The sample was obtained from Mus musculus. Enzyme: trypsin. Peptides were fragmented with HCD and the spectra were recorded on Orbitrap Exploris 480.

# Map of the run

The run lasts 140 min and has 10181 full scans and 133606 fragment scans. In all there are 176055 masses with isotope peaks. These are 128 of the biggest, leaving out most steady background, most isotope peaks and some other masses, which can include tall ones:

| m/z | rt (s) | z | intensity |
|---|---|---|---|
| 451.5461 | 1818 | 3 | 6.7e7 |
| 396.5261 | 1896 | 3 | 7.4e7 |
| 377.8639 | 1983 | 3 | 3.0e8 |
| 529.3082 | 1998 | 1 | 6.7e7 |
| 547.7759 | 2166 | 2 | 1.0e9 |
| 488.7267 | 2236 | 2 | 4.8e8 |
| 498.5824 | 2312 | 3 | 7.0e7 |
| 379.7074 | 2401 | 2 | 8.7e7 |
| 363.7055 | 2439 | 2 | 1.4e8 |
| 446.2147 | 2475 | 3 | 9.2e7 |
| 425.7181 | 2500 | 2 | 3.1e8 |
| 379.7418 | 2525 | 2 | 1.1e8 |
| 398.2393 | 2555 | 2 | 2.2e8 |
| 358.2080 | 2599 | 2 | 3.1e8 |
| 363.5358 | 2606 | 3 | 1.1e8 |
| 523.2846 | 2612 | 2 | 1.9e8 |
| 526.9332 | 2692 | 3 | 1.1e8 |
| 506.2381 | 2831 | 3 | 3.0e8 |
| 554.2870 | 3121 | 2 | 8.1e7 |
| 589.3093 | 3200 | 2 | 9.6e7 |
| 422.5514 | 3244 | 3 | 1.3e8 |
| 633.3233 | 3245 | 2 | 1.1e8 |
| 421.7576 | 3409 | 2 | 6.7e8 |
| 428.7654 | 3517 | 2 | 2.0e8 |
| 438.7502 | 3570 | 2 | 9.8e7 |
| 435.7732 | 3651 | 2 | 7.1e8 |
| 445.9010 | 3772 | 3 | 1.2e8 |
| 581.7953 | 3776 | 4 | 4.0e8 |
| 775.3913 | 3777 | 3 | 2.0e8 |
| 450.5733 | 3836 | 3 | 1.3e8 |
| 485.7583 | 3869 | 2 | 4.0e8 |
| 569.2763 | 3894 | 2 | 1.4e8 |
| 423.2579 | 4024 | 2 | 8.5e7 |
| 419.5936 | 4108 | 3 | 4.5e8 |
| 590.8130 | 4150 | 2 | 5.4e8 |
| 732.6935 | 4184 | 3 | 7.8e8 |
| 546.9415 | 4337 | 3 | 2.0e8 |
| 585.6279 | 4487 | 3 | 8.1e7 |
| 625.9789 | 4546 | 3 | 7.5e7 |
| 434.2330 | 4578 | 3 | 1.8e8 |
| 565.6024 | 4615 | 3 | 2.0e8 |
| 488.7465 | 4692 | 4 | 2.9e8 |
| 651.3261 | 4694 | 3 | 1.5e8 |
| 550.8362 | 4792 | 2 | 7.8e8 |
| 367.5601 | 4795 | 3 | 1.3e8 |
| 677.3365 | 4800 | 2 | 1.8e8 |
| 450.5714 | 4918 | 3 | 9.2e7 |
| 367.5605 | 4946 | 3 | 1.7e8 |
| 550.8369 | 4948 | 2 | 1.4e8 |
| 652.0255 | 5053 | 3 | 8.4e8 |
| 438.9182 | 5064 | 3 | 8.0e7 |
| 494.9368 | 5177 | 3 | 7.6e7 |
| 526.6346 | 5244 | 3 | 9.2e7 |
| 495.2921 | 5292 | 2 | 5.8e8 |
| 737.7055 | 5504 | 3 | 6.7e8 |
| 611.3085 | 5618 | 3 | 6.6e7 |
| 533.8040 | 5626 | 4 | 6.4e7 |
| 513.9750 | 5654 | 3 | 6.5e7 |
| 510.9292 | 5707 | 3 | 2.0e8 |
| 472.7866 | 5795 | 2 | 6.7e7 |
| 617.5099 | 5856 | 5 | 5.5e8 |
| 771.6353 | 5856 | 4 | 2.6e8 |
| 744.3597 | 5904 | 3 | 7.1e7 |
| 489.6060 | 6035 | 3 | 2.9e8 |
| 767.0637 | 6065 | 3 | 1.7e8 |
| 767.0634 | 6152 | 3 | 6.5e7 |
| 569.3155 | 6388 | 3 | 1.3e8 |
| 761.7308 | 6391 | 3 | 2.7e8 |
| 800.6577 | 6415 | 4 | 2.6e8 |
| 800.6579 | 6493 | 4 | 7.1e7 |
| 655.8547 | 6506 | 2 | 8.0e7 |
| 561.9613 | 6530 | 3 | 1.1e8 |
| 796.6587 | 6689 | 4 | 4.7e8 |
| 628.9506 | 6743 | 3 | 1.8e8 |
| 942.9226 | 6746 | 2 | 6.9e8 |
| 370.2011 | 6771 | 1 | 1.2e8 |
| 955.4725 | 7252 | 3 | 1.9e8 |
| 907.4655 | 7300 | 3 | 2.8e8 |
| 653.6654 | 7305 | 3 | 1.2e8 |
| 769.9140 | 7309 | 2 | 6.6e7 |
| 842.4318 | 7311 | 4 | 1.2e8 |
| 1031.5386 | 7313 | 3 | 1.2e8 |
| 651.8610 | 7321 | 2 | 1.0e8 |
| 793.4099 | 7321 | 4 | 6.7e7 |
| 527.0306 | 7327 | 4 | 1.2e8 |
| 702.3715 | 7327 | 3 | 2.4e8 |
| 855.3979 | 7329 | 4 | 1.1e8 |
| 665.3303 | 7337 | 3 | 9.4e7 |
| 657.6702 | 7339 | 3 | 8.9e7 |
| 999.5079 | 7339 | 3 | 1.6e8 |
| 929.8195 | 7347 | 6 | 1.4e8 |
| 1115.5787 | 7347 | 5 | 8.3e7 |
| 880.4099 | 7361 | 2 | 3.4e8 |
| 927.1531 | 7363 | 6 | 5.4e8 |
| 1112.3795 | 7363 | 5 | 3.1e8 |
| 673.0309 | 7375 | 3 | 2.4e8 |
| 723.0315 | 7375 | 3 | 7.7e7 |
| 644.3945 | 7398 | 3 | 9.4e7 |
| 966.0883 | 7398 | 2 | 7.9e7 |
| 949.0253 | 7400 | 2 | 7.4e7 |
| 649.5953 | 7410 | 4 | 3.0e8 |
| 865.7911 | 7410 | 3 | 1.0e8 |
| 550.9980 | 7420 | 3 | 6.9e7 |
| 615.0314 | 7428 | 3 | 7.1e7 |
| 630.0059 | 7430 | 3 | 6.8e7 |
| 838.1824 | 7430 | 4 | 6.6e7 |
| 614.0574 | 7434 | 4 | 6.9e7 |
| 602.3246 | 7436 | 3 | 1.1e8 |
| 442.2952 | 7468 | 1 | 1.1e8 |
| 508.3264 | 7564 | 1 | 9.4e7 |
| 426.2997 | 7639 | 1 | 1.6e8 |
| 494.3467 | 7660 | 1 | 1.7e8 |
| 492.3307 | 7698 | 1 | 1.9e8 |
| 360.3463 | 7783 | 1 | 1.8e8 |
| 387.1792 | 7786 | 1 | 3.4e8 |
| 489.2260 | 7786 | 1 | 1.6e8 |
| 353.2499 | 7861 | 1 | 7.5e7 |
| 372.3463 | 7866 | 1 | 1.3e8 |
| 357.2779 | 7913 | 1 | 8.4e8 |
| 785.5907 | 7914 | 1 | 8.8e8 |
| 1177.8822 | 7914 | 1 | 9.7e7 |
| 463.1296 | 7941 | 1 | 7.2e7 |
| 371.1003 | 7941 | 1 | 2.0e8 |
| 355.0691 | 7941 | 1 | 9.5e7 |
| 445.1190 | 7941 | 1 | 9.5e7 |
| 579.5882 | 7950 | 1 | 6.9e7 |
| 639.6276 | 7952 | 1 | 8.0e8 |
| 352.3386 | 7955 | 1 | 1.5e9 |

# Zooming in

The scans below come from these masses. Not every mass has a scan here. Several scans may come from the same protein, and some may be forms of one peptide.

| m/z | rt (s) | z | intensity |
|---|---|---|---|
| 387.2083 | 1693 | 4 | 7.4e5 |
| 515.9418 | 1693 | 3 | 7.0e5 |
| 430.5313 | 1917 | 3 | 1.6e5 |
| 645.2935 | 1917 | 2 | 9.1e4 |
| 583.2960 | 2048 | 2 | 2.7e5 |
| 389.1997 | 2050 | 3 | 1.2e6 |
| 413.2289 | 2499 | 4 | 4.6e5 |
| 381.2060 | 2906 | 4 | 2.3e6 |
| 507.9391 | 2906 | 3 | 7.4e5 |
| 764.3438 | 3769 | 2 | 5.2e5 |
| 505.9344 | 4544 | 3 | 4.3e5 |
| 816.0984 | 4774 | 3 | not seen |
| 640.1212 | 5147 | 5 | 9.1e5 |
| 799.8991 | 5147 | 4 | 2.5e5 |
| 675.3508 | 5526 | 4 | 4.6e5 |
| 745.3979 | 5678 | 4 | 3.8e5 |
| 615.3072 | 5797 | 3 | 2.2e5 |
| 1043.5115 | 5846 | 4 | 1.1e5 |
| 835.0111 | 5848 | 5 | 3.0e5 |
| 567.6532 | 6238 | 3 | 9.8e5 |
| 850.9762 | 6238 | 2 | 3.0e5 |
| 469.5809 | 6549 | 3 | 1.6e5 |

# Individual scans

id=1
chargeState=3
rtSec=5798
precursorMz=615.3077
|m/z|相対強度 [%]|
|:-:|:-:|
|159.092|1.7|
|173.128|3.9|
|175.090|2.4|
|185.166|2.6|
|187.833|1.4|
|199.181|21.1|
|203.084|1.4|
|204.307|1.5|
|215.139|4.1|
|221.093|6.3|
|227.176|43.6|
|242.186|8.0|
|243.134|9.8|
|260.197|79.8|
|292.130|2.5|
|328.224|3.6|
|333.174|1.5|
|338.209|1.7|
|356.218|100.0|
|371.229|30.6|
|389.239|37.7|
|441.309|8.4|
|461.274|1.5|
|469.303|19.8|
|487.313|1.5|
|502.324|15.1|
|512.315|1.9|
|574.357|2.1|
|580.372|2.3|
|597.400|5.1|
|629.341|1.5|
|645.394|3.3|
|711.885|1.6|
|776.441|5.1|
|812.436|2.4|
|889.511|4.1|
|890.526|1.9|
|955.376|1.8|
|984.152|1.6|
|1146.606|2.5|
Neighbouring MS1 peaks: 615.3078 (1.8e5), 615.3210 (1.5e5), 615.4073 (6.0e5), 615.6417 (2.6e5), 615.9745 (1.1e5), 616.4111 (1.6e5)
Marked peaks:
333.17  y(3) +GEK
461.27  y(4) +K
574.36  y(5) +L
645.39  y(6) +A
776.44  y(7) +M
889.51  y(8) +L
221.09  b(2) +YG
292.13  b(3) +A
203.08  b(2)-H2O
Candidates, best first:
#1 YGAMFQEQLMALKGEK (90%)
From: Nuclear mitotic apparatus protein 1 (Numa1, E9Q7G0)

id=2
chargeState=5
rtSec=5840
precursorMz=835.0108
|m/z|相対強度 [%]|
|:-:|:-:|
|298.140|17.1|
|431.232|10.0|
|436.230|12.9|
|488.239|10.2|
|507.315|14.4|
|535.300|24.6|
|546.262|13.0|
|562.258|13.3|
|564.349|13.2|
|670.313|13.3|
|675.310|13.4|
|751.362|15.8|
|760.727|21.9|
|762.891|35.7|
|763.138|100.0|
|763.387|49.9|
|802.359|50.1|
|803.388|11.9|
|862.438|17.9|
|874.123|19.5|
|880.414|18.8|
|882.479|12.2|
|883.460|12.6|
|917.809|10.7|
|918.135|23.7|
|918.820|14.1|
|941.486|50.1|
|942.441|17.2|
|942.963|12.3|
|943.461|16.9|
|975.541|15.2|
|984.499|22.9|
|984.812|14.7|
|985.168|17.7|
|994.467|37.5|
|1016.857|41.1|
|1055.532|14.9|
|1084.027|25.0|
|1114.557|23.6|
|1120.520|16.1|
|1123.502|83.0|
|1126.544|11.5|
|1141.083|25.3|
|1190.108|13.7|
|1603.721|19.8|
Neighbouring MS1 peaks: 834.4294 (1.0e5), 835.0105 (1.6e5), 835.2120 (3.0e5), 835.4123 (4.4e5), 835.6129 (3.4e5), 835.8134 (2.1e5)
Marked peaks:
431.23  y(4)
546.26  y(5) +D
675.31  y(6) +E
803.39  y(7) +K
488.24  y(9)++ +TA
1603.72  y(15)
802.36  y(15)++
942.96  y(18)++ +PAL
1055.53  y(20)++ +PK
1084.03  y(21)++ +G
760.73  y(22)+++ +L
1190.11  y(23)++ +V
874.12  y(25)+++ +LQ
917.81  y(26)+++ +M
941.49  y(27)+++ +A
984.50  y(28)+++ +E
1016.86  y(29)+++ +P
436.23  b(4)
535.30  b(5) +V
751.36  b(7) +SE
880.41  b(8) +E
994.47  b(10) +GG
1123.50  b(11) +E
562.26  b(11)++
984.81  b(29)+++
298.14  internal-PEA
918.14  y(26)+++ M+1
943.46  y(18)++ M+1
Candidates, best first:
#1 AQVHVSEEGGEPEAMLQVLGPKPALPEGTEDTAKEDAANR (99%)
From: Gelsolin (Gsn, P13020)

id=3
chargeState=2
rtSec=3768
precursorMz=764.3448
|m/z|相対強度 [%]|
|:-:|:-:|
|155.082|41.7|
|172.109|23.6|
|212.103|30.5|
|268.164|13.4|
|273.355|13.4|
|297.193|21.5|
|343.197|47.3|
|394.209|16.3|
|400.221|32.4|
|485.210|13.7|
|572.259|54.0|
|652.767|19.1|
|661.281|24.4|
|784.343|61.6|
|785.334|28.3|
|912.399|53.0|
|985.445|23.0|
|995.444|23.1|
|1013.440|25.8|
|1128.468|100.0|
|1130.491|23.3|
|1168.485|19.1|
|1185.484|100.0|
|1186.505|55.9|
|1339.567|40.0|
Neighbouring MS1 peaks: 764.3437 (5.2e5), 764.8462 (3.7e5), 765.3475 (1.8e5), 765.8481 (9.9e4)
Marked peaks:
343.20  y(4)
400.22  y(5) +G
572.26  b(4)
784.34  b(6) +PD
912.40  b(7) +Q
1013.44  b(8) +T
1128.47  b(9) +D
1185.48  b(10) +G
1339.57  b(12) +PG
995.44  b(8)-H2O
1168.49  b(10)-NH3
661.28  b(12)-H2O++
985.45  a(8)
155.08  internal-GP
212.10  internal-GPG
268.16  internal-PGL
Candidates, best first:
#1 NWRDPDQTDGPGLG (99%)
From: Gelsolin (Gsn, P13020)

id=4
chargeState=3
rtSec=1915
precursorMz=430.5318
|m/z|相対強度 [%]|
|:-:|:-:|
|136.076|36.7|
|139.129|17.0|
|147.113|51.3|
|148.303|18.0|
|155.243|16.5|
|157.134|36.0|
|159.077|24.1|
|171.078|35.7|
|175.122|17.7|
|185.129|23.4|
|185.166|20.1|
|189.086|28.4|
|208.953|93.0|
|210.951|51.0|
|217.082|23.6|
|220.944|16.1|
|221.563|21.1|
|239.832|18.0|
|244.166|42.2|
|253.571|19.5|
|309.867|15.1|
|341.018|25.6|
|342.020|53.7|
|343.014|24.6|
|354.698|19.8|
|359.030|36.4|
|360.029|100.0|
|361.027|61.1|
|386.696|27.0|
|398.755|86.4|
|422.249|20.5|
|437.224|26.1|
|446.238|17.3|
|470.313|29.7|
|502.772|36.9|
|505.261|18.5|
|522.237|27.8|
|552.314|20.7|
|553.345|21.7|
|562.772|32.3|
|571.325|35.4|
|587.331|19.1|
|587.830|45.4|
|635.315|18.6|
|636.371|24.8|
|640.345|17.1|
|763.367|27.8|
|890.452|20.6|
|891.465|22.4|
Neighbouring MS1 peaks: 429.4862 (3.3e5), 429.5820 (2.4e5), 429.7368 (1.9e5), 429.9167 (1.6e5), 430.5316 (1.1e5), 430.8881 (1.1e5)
Marked peaks:
175.12  y(1) +R
522.24  y(4) +AEM(ox)
635.32  y(5) +L
386.70  y(6)++ +H
437.22  y(7)++ +T
217.08  b(2) +TD
571.33  y(5)-CH4SO
354.70  y(6)-CH4SO++
189.09  a(2)
Candidates, best first:
#1 TDAETHLAEM(ox)R (90%)
From: Nuclear mitotic apparatus protein 1 (Numa1, E9Q7G0)

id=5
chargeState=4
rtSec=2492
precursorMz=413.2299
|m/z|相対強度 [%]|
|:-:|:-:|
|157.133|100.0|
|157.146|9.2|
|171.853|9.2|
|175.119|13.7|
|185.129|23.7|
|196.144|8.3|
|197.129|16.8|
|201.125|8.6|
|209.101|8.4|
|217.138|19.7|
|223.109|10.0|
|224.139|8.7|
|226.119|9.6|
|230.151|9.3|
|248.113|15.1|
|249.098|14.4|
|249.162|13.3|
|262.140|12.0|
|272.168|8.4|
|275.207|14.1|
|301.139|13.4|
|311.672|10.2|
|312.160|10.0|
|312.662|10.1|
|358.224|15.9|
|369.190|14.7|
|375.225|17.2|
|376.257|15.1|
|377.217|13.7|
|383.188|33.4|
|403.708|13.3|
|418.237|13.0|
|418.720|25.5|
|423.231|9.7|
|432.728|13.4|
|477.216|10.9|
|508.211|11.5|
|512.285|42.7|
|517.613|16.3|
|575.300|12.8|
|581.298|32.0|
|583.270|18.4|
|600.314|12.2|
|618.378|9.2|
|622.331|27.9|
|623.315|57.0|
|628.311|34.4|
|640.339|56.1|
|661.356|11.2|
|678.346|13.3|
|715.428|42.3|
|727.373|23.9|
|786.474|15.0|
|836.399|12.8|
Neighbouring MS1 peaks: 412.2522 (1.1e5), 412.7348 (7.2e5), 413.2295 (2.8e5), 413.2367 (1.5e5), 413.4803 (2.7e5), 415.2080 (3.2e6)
Marked peaks:
275.21  y(2) +KK
376.26  y(3) +T
618.38  y(5) +EL
715.43  y(6) +P
358.22  y(6)++
786.47  y(7) +A
517.61  y(14)+++
727.37  b(7)
432.73  b(8)++ +H
575.30  y(11)-NH3++
581.30  b(5)-H2O
Candidates, best first:
#1 VDRLDGAHAPELTKK (99%)
From: Glutaredoxin-3 (Glrx3, Q9CQM9)

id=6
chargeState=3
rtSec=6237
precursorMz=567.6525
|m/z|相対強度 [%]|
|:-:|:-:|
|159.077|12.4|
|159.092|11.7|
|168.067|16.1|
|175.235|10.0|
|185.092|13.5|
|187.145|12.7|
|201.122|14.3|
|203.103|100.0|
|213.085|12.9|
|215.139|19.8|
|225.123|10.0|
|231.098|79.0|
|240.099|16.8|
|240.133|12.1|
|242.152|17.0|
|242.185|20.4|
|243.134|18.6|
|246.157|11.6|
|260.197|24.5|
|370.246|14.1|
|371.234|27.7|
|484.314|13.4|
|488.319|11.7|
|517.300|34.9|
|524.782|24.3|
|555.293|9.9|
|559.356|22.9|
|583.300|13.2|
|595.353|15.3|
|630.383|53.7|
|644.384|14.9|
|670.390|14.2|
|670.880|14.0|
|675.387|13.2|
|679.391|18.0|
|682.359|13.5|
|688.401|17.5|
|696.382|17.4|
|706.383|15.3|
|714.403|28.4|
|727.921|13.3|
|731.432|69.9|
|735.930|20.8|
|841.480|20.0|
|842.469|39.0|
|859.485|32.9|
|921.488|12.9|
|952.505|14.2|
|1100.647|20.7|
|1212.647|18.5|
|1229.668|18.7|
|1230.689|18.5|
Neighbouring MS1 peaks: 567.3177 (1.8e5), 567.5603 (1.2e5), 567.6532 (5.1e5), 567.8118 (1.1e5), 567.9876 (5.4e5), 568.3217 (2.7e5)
Marked peaks:
260.20  y(2) +LK
517.30  y(4) +EQ
630.38  y(5) +L
731.43  y(6) +T
859.49  y(7) +Q
1100.65  y(9) +LQ
1229.67  y(10) +E
679.39  y(11)++ +K
735.93  y(12)++ +L
231.10  b(2) +TE
714.40  b(6)
842.47  b(7) +Q
242.19  y(2)-H2O
370.25  y(3)-H2O
371.23  y(3)-NH3
841.48  y(7)-H2O
1212.65  y(10)-NH3
670.39  y(11)-H2O++
670.88  y(11)-NH3++
213.09  b(2)-H2O
583.30  b(5)-H2O
952.51  b(8)-H2O
203.10  a(2)
187.15  internal-TL-CO
215.14  internal-TL
225.12  internal-EL-H2O
242.15  internal-LQ
243.13  internal-EL
484.31  internal-LKEL
Candidates, best first:
#1 TELKELQQTLEQLK (99%)
From: Nuclear mitotic apparatus protein 1 (Numa1, E9Q7G0)

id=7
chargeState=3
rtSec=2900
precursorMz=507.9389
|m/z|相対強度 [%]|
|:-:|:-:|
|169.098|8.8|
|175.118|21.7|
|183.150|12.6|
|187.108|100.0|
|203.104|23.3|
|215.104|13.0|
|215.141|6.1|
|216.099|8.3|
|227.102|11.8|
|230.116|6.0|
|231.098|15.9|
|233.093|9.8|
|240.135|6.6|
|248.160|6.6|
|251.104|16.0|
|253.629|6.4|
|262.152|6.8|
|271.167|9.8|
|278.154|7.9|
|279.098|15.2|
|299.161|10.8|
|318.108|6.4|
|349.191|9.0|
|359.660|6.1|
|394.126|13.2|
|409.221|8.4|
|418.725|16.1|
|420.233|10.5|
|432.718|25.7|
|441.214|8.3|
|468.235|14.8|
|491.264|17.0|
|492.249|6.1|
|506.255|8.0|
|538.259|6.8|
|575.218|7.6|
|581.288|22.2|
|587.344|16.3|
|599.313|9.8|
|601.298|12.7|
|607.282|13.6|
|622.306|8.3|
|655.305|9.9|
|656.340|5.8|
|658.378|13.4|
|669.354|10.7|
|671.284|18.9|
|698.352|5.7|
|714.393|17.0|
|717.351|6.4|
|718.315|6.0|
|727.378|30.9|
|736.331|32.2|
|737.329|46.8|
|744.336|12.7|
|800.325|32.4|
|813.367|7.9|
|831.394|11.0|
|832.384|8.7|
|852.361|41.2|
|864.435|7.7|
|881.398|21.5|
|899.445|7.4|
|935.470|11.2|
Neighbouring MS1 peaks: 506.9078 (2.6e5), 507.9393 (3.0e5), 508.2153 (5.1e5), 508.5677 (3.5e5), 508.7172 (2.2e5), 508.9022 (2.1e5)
Against scan 5, the neutral mass is about 128.10 Da lighter. The peaks in common include scan 5's b(7) and b(8)++. Shifted by that mass: scan 5's y(3) to 248.16 (y(2) here), y(6) to 587.34 (y(5) here), y(7) to 658.38 (y(6) here).
Marked peaks:
248.16  y(2) +TK
587.34  y(5) +PEL
658.38  y(6) +A
215.10  b(2) +VD
599.31  b(5) +RLD
656.34  b(6) +G
727.38  b(7) +A
864.44  b(8) +H
432.72  b(8)++
935.47  b(9) +A
468.24  b(9)++
581.29  b(11)++ +PE
187.11  a(2)
Candidates, best first:
#1 VDRLDGAHAPELTK (99%)
From: Glutaredoxin-3 (Glrx3, Q9CQM9)
Further peaks fit a co-eluting peptide: YDDMAAAMK, charge 2, m/z 508.22; its peaks: y(2) 278.15, b(2) 279.10, y(3) 349.19, b(3) 394.13, y(5) 491.26, y(6) 622.31, y(7) 737.33, y(8) 852.36

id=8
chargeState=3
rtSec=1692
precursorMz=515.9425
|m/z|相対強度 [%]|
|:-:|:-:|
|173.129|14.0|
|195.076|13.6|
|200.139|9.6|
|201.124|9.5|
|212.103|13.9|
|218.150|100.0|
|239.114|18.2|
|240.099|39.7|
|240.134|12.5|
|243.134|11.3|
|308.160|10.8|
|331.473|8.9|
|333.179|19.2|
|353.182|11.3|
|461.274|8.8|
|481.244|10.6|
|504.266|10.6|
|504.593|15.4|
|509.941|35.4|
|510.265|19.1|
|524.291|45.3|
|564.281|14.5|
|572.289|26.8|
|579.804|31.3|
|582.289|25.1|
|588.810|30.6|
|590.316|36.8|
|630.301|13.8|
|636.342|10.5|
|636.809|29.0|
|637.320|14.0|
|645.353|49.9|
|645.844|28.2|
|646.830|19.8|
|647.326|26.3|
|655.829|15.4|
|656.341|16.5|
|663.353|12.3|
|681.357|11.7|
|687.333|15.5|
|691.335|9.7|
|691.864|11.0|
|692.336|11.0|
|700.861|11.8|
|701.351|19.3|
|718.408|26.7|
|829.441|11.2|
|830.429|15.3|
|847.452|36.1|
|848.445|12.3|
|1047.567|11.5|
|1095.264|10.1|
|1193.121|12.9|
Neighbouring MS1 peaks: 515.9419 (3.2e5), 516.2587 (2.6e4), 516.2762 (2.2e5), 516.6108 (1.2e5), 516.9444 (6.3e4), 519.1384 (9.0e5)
Marked peaks:
218.15  y(2) +AK
333.18  y(3) +D
461.27  y(4) +K
590.32  y(5) +E
718.41  y(6) +K
847.45  y(7) +E
1047.57  y(9) +TV
524.29  y(9)++
588.81  y(10)++ +E
645.35  y(11)++ +L
200.14  y(2)-H2O
201.12  y(2)-NH3
829.44  y(7)-H2O
830.43  y(7)-NH3
579.80  y(10)-H2O++
636.34  y(11)-H2O++
700.86  y(12)-NH3++
239.11  b(2)-H2O
240.10  b(2)-NH3
353.18  b(3)-NH3
481.24  b(4)-H2O
582.29  b(5)-H2O
681.36  b(6)-H2O
655.83  b(11)-H2O++
509.94  prec-H2O+++
510.27  prec-NH3+++
243.13  internal-LE
Candidates, best first:
#1 QQLETVEKEKDAK (99%)
From: Nuclear mitotic apparatus protein 1 (Numa1, E9Q7G0)

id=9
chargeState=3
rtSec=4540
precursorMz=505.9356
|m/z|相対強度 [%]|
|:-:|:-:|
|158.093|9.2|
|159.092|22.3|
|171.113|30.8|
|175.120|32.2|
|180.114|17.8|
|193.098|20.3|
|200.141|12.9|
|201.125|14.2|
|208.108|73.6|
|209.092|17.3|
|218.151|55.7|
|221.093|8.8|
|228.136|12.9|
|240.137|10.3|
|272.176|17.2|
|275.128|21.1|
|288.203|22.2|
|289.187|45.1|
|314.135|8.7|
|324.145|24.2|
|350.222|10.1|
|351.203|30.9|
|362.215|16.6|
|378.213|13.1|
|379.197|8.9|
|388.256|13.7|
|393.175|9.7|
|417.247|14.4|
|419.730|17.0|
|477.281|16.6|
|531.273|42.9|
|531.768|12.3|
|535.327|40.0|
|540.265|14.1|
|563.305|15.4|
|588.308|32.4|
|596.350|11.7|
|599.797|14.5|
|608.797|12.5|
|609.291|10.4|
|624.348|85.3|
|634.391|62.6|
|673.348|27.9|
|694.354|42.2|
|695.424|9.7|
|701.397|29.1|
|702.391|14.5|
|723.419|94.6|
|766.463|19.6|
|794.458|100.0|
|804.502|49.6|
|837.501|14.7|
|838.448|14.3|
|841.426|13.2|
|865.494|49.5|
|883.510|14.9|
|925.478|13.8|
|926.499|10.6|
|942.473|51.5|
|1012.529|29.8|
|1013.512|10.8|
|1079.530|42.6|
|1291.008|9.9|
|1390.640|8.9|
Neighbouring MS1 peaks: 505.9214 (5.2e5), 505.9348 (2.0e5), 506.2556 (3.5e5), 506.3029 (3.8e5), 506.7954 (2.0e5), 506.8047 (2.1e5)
Marked peaks:
175.12  y(1) +R
588.31  y(5)
701.40  y(6) +I
351.20  y(6)++
838.45  y(7) +H
419.73  y(7)++
925.48  y(8) +S
1012.53  y(9) +S
563.31  y(10)++ +L
673.35  y(12)++ +GY
171.11  b(2) +GL
228.14  b(3) +G
158.09  y(1)-NH3
200.14  a(3)
Candidates, best first:
#1 GLGYLSSHIANVER (99%)
From: Gelsolin (Gsn, P13020)

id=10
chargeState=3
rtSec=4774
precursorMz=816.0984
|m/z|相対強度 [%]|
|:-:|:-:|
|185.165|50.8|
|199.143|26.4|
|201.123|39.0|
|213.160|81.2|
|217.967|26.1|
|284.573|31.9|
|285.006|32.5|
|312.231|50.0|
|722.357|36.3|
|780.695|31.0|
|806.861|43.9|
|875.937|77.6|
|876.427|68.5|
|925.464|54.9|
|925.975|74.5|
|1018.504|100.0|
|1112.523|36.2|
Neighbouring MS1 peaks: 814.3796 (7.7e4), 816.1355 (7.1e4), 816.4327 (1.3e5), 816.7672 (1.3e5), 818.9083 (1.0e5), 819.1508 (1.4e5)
Marked peaks:
875.94  y(17)++
925.46  y(18)++ +V
1018.50  y(19)++ +W
213.16  b(2) +IV
312.23  b(3) +V
185.17  a(2)
199.14  internal-VV
201.12  internal-VT
Candidates, best first:
#1 IVVVWVGTNNHSHTAEQVTGGIK (60%)
#2 anything else (40%)
From: Platelet-activating factor acetylhydrolase IB subunit alpha1 (Pafah1b3, Q61205), if the peptide is right

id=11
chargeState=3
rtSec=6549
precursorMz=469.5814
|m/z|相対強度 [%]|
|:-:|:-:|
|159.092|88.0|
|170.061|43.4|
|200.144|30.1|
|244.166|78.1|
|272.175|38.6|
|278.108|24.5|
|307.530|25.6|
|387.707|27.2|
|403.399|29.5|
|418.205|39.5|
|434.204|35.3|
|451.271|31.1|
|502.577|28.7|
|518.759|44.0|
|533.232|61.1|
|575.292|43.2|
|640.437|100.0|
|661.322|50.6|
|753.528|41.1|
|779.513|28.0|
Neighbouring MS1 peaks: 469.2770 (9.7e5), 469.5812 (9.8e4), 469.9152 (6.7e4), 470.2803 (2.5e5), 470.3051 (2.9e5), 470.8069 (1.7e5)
Marked peaks:
418.21  y(4)
533.23  y(5) +D
661.32  y(6) +K
387.71  y(7)++ +L
518.76  y(9)++ +DF
575.29  y(10)++ +L
Candidates, best first:
#1 GSLLDFLKDGEGR (99%)
From: Tyrosine-protein kinase Fyn (Fyn, P39688)

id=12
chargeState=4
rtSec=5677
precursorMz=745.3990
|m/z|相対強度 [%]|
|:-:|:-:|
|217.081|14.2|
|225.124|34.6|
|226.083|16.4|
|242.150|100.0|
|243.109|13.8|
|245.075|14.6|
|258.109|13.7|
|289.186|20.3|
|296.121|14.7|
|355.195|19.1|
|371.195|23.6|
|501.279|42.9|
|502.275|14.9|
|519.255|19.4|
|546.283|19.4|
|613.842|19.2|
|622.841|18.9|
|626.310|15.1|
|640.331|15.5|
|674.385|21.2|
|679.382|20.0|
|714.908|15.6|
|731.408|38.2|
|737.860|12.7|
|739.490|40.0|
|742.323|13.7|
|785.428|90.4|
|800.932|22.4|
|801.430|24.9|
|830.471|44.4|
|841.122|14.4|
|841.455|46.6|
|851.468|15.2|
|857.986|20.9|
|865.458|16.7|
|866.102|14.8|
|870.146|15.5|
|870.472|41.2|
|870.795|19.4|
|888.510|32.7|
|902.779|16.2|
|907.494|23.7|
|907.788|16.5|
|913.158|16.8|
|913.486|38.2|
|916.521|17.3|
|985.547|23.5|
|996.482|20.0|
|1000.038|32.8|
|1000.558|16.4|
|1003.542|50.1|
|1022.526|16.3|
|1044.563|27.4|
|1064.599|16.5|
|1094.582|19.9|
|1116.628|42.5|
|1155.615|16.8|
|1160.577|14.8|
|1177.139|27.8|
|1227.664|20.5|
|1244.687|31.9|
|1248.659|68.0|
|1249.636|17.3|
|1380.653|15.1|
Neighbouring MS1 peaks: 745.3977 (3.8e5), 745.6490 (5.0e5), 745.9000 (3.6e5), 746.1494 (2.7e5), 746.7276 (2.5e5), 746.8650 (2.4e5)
Marked peaks:
289.19  y(3) +AAK
546.28  y(5) +QE
674.39  y(6) +K
888.51  y(8) +TL
1003.54  y(9) +D
502.28  y(9)++
1116.63  y(10) +L
1244.69  y(11) +Q
622.84  y(11)++
679.38  y(12)++ +L
714.91  y(13)++ +A
800.93  y(15)++ +GD
1000.04  y(19)++
1177.14  y(22)++ +PEK
841.12  y(24)+++ +PA
870.15  y(25)+++ +S
913.16  y(26)+++ +E
242.15  b(2) +LQ
371.20  b(3) +E
626.31  b(6) +SPA
985.55  y(9)-H2O
1227.66  y(11)-NH3
613.84  y(11)-H2O++
225.12  b(2)-NH3
355.20  internal-PEK
640.33  internal-PEKGEV
801.43  y(15)++ M+1
913.49  y(26)+++ M+1
Candidates, best first:
#1 LQESPAPEKGEVLGDALQLDTLKQEAAK (99%)
From: Nuclear mitotic apparatus protein 1 (Numa1, E9Q7G0)
Further peaks fit a co-eluting peptide: NQGFDVVLVDTAGR, charge 2, m/z 745.88; its peaks: b(2) 243.11, y(5) 519.26, y(7) 731.41, y(8) 830.47, y(10) 1044.56, y(12) 1248.66

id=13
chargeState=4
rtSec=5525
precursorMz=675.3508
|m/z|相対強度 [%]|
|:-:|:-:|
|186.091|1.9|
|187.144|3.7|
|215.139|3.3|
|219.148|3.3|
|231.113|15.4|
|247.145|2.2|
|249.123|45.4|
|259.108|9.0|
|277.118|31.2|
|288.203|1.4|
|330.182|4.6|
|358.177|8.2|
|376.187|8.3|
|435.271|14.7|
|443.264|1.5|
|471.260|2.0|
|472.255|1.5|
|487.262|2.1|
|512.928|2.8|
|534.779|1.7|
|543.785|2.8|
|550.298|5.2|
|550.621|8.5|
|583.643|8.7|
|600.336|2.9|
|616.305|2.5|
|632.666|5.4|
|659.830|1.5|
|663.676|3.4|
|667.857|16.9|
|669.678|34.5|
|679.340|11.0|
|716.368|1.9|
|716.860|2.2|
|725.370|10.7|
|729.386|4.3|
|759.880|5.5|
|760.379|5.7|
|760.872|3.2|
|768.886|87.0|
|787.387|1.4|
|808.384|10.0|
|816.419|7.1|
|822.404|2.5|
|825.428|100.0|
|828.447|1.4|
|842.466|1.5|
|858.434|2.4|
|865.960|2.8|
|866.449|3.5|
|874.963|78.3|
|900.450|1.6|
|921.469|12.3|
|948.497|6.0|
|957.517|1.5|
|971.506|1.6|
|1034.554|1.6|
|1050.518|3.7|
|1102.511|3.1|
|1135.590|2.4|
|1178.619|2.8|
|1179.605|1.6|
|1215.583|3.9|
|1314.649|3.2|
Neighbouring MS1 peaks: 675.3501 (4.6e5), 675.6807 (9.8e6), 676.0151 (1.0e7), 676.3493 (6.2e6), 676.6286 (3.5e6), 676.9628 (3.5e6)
Marked peaks:
616.31  y(10)++
659.83  y(11)++ +S
716.37  y(12)++ +L
1178.62  y(20)++
471.26  b(4)
443.26  a(4)
Candidates, best first:
#1 LQTQLNELQAQLSQKEQAAEHYK (60%)
#2 anything else (40%)
From: Nuclear mitotic apparatus protein 1 (Numa1, E9Q7G0), if the peptide is right

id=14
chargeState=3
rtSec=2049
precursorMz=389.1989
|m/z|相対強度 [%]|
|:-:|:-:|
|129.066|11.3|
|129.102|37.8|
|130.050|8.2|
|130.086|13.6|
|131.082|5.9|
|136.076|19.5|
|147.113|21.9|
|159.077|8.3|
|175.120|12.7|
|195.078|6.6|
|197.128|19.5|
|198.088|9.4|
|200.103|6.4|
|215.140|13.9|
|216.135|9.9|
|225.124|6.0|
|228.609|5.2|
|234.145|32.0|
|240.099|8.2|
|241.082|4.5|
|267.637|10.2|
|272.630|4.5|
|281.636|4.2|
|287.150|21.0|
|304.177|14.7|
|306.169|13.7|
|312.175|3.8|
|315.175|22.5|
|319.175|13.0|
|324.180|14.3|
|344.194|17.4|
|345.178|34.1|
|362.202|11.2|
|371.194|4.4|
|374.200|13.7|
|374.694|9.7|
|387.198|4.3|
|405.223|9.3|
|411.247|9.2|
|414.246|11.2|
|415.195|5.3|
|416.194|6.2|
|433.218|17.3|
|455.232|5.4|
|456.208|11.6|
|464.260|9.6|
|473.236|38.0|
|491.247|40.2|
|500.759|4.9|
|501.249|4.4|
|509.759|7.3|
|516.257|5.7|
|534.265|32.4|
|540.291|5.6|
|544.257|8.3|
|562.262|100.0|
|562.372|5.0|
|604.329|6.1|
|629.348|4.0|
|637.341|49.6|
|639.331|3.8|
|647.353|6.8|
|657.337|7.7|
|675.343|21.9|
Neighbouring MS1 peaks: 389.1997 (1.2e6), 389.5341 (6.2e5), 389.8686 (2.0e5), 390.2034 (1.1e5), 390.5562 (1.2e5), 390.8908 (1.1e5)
Marked peaks:
147.11  y(1) +K
234.15  y(2) +S
362.20  y(3) +Q
491.25  y(4) +E
604.33  y(5) +L
509.76  y(8)++ +REE
304.18  b(2) +FR
433.22  b(3) +E
562.26  b(4) +E
281.64  b(4)++
675.34  b(5) +L
129.10  y(1)-H2O
130.09  y(1)-NH3
216.14  y(2)-H2O
344.19  y(3)-H2O
345.18  y(3)-NH3
473.24  y(4)-H2O
500.76  y(8)-H2O++
501.25  y(8)-NH3++
287.15  b(2)-NH3
416.19  b(3)-NH3
544.26  b(4)-H2O
272.63  b(4)-H2O++
657.34  b(5)-H2O
405.22  a(3)
534.27  a(4)
647.35  a(5)
371.19  internal-LEQ
415.20  internal-REE
Candidates, best first:
#1 FREELEQSK (99%)
From: Nuclear mitotic apparatus protein 1 (Numa1, E9Q7G0)

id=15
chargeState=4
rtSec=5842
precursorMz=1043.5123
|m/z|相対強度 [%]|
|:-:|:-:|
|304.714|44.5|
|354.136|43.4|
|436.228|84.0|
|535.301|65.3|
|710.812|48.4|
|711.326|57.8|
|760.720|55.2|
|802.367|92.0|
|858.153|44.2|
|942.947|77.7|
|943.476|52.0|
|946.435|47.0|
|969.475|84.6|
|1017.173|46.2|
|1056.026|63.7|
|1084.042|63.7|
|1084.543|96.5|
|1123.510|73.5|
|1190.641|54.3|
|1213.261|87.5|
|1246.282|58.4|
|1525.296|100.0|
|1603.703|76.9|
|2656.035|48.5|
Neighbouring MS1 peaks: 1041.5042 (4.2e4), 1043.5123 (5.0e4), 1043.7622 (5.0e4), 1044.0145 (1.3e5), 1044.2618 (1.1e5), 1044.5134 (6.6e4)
Same neutral mass as scan 2, at another charge and at about the same time. The peaks in common include scan 2's b(4), b(5), b(11), y(15), y(15)++, y(18)++, y(21)++ and y(22)+++.
Marked peaks:
1603.70  y(15)
802.37  y(15)++
942.95  y(18)++ +PAL
1084.04  y(21)++ +GPK
760.72  y(22)+++ +L
436.23  b(4)
535.30  b(5) +V
1123.51  b(11)
710.81  b(14)++ +PEA
946.44  b(18)++
1084.54  y(21)++ M+1
Candidates, best first:
#1 AQVHVSEEGGEPEAMLQVLGPKPALPEGTEDTAKEDAANR (60%)
#2 anything else (40%)
From: Gelsolin (Gsn, P13020), if the peptide is right

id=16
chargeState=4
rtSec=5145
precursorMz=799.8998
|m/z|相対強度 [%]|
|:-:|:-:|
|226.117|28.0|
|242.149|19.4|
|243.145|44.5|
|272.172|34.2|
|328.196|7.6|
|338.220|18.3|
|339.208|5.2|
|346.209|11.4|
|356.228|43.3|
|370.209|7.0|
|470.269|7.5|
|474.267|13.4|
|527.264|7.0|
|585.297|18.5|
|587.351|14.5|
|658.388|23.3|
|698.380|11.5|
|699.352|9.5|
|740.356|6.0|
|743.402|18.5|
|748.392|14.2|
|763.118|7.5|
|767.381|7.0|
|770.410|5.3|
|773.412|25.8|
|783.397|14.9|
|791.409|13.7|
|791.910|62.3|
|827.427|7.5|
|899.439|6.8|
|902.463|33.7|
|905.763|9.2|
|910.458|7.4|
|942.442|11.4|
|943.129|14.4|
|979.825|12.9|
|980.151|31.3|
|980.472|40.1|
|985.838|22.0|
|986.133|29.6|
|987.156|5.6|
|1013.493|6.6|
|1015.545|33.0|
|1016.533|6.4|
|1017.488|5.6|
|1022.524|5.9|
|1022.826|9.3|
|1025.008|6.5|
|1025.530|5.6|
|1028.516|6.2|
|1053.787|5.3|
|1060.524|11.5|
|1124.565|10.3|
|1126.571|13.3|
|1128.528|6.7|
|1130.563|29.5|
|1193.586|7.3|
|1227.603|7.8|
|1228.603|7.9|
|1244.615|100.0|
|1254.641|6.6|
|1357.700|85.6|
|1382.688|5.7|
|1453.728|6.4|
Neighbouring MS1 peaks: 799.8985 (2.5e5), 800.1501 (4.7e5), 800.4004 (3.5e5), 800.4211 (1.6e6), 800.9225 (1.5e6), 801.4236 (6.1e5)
Marked peaks:
527.26  y(4)
699.35  y(6) +TA
899.44  y(8) +EA
1025.01  y(18)++
1060.52  y(19)++ +A
1124.57  y(20)++ +Q
1228.60  y(22)++ +AH
943.13  y(25)+++ +LEE
242.15  b(2) +IQ
370.21  b(3) +Q
1130.56  b(10)-H2O
Candidates, best first:
#1 IQQLEEAHQAETEALRHELAEATASQHR (90%)
From: Nuclear mitotic apparatus protein 1 (Numa1, E9Q7G0)
Further peaks fit a co-eluting peptide: NKLNDLEDALQQAK, charge 2, m/z 800.42; its peaks: b(2) 243.15, y(3) 346.21, b(3) 356.23, b(4) 470.27, y(4) 474.27, b(5) 585.30, y(5) 587.35, y(6) 658.39, b(6) 698.38, y(7) 773.41, b(7) 827.43, b(9) 1013.49, y(9) 1015.55, b(10) 1126.57, y(11) 1244.62, y(12) 1357.70, b(12) 1382.69, b(13) 1453.73

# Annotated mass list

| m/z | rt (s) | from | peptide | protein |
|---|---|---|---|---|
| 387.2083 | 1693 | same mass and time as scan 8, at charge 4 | QQLETVEKEKDAK | Numa1 |
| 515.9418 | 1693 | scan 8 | QQLETVEKEKDAK | Numa1 |
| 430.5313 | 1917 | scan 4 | TDAETHLAEM(ox)R | Numa1 |
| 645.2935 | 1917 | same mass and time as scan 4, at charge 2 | TDAETHLAEM(ox)R | Numa1 |
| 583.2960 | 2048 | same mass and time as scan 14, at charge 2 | FREELEQSK | Numa1 |
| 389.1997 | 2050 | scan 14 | FREELEQSK | Numa1 |
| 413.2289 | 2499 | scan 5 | VDRLDGAHAPELTKK | Glrx3 |
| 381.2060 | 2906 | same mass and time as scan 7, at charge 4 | VDRLDGAHAPELTK | Glrx3 |
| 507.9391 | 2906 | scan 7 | VDRLDGAHAPELTK | Glrx3 |
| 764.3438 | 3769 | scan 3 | NWRDPDQTDGPGLG | Gsn |
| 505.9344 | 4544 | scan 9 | GLGYLSSHIANVER | Gsn |
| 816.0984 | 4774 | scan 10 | IVVVWVGTNNHSHTAEQVTGGIK (uncertain) | Pafah1b3, if the peptide is right |
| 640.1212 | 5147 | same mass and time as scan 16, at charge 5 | IQQLEEAHQAETEALRHELAEATASQHR | Numa1 |
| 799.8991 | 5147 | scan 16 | IQQLEEAHQAETEALRHELAEATASQHR | Numa1 |
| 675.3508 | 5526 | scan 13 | LQTQLNELQAQLSQKEQAAEHYK (uncertain) | Numa1, if the peptide is right |
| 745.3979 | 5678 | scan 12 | LQESPAPEKGEVLGDALQLDTLKQEAAK | Numa1 |
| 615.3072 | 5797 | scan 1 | YGAMFQEQLMALKGEK | Numa1 |
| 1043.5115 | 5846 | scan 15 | AQVHVSEEGGEPEAMLQVLGPKPALPEGTEDTAKEDAANR (uncertain) | Gsn, if the peptide is right |
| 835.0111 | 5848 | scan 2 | AQVHVSEEGGEPEAMLQVLGPKPALPEGTEDTAKEDAANR | Gsn |
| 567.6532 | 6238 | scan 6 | TELKELQQTLEQLK | Numa1 |
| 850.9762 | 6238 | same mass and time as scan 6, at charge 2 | TELKELQQTLEQLK | Numa1 |
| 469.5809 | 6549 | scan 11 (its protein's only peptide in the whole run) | GSLLDFLKDGEGR | Fyn (rests on one peptide) |

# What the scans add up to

- Scans 1, 4, 6, 8, 12, 14 and 16: 7 peptides of Nuclear mitotic apparatus protein 1 (Numa1, E9Q7G0). These scans cover residues 395-422, 598-610, 765-792, 821-836, 1065-1078, 1377-1385 and 1481-1491 of its 2094 residues. Scan 13 may belong here too.
- Scans 2, 3 and 9: 3 peptides of Gelsolin (Gsn, P13020). These scans cover residues 254-293 and 393-417 of its 780 residues. Scan 15 may belong here too.
- Scans 5 and 7: 2 peptides of Glutaredoxin-3 (Glrx3, Q9CQM9). These scans cover residues 99-113 of its 337 residues.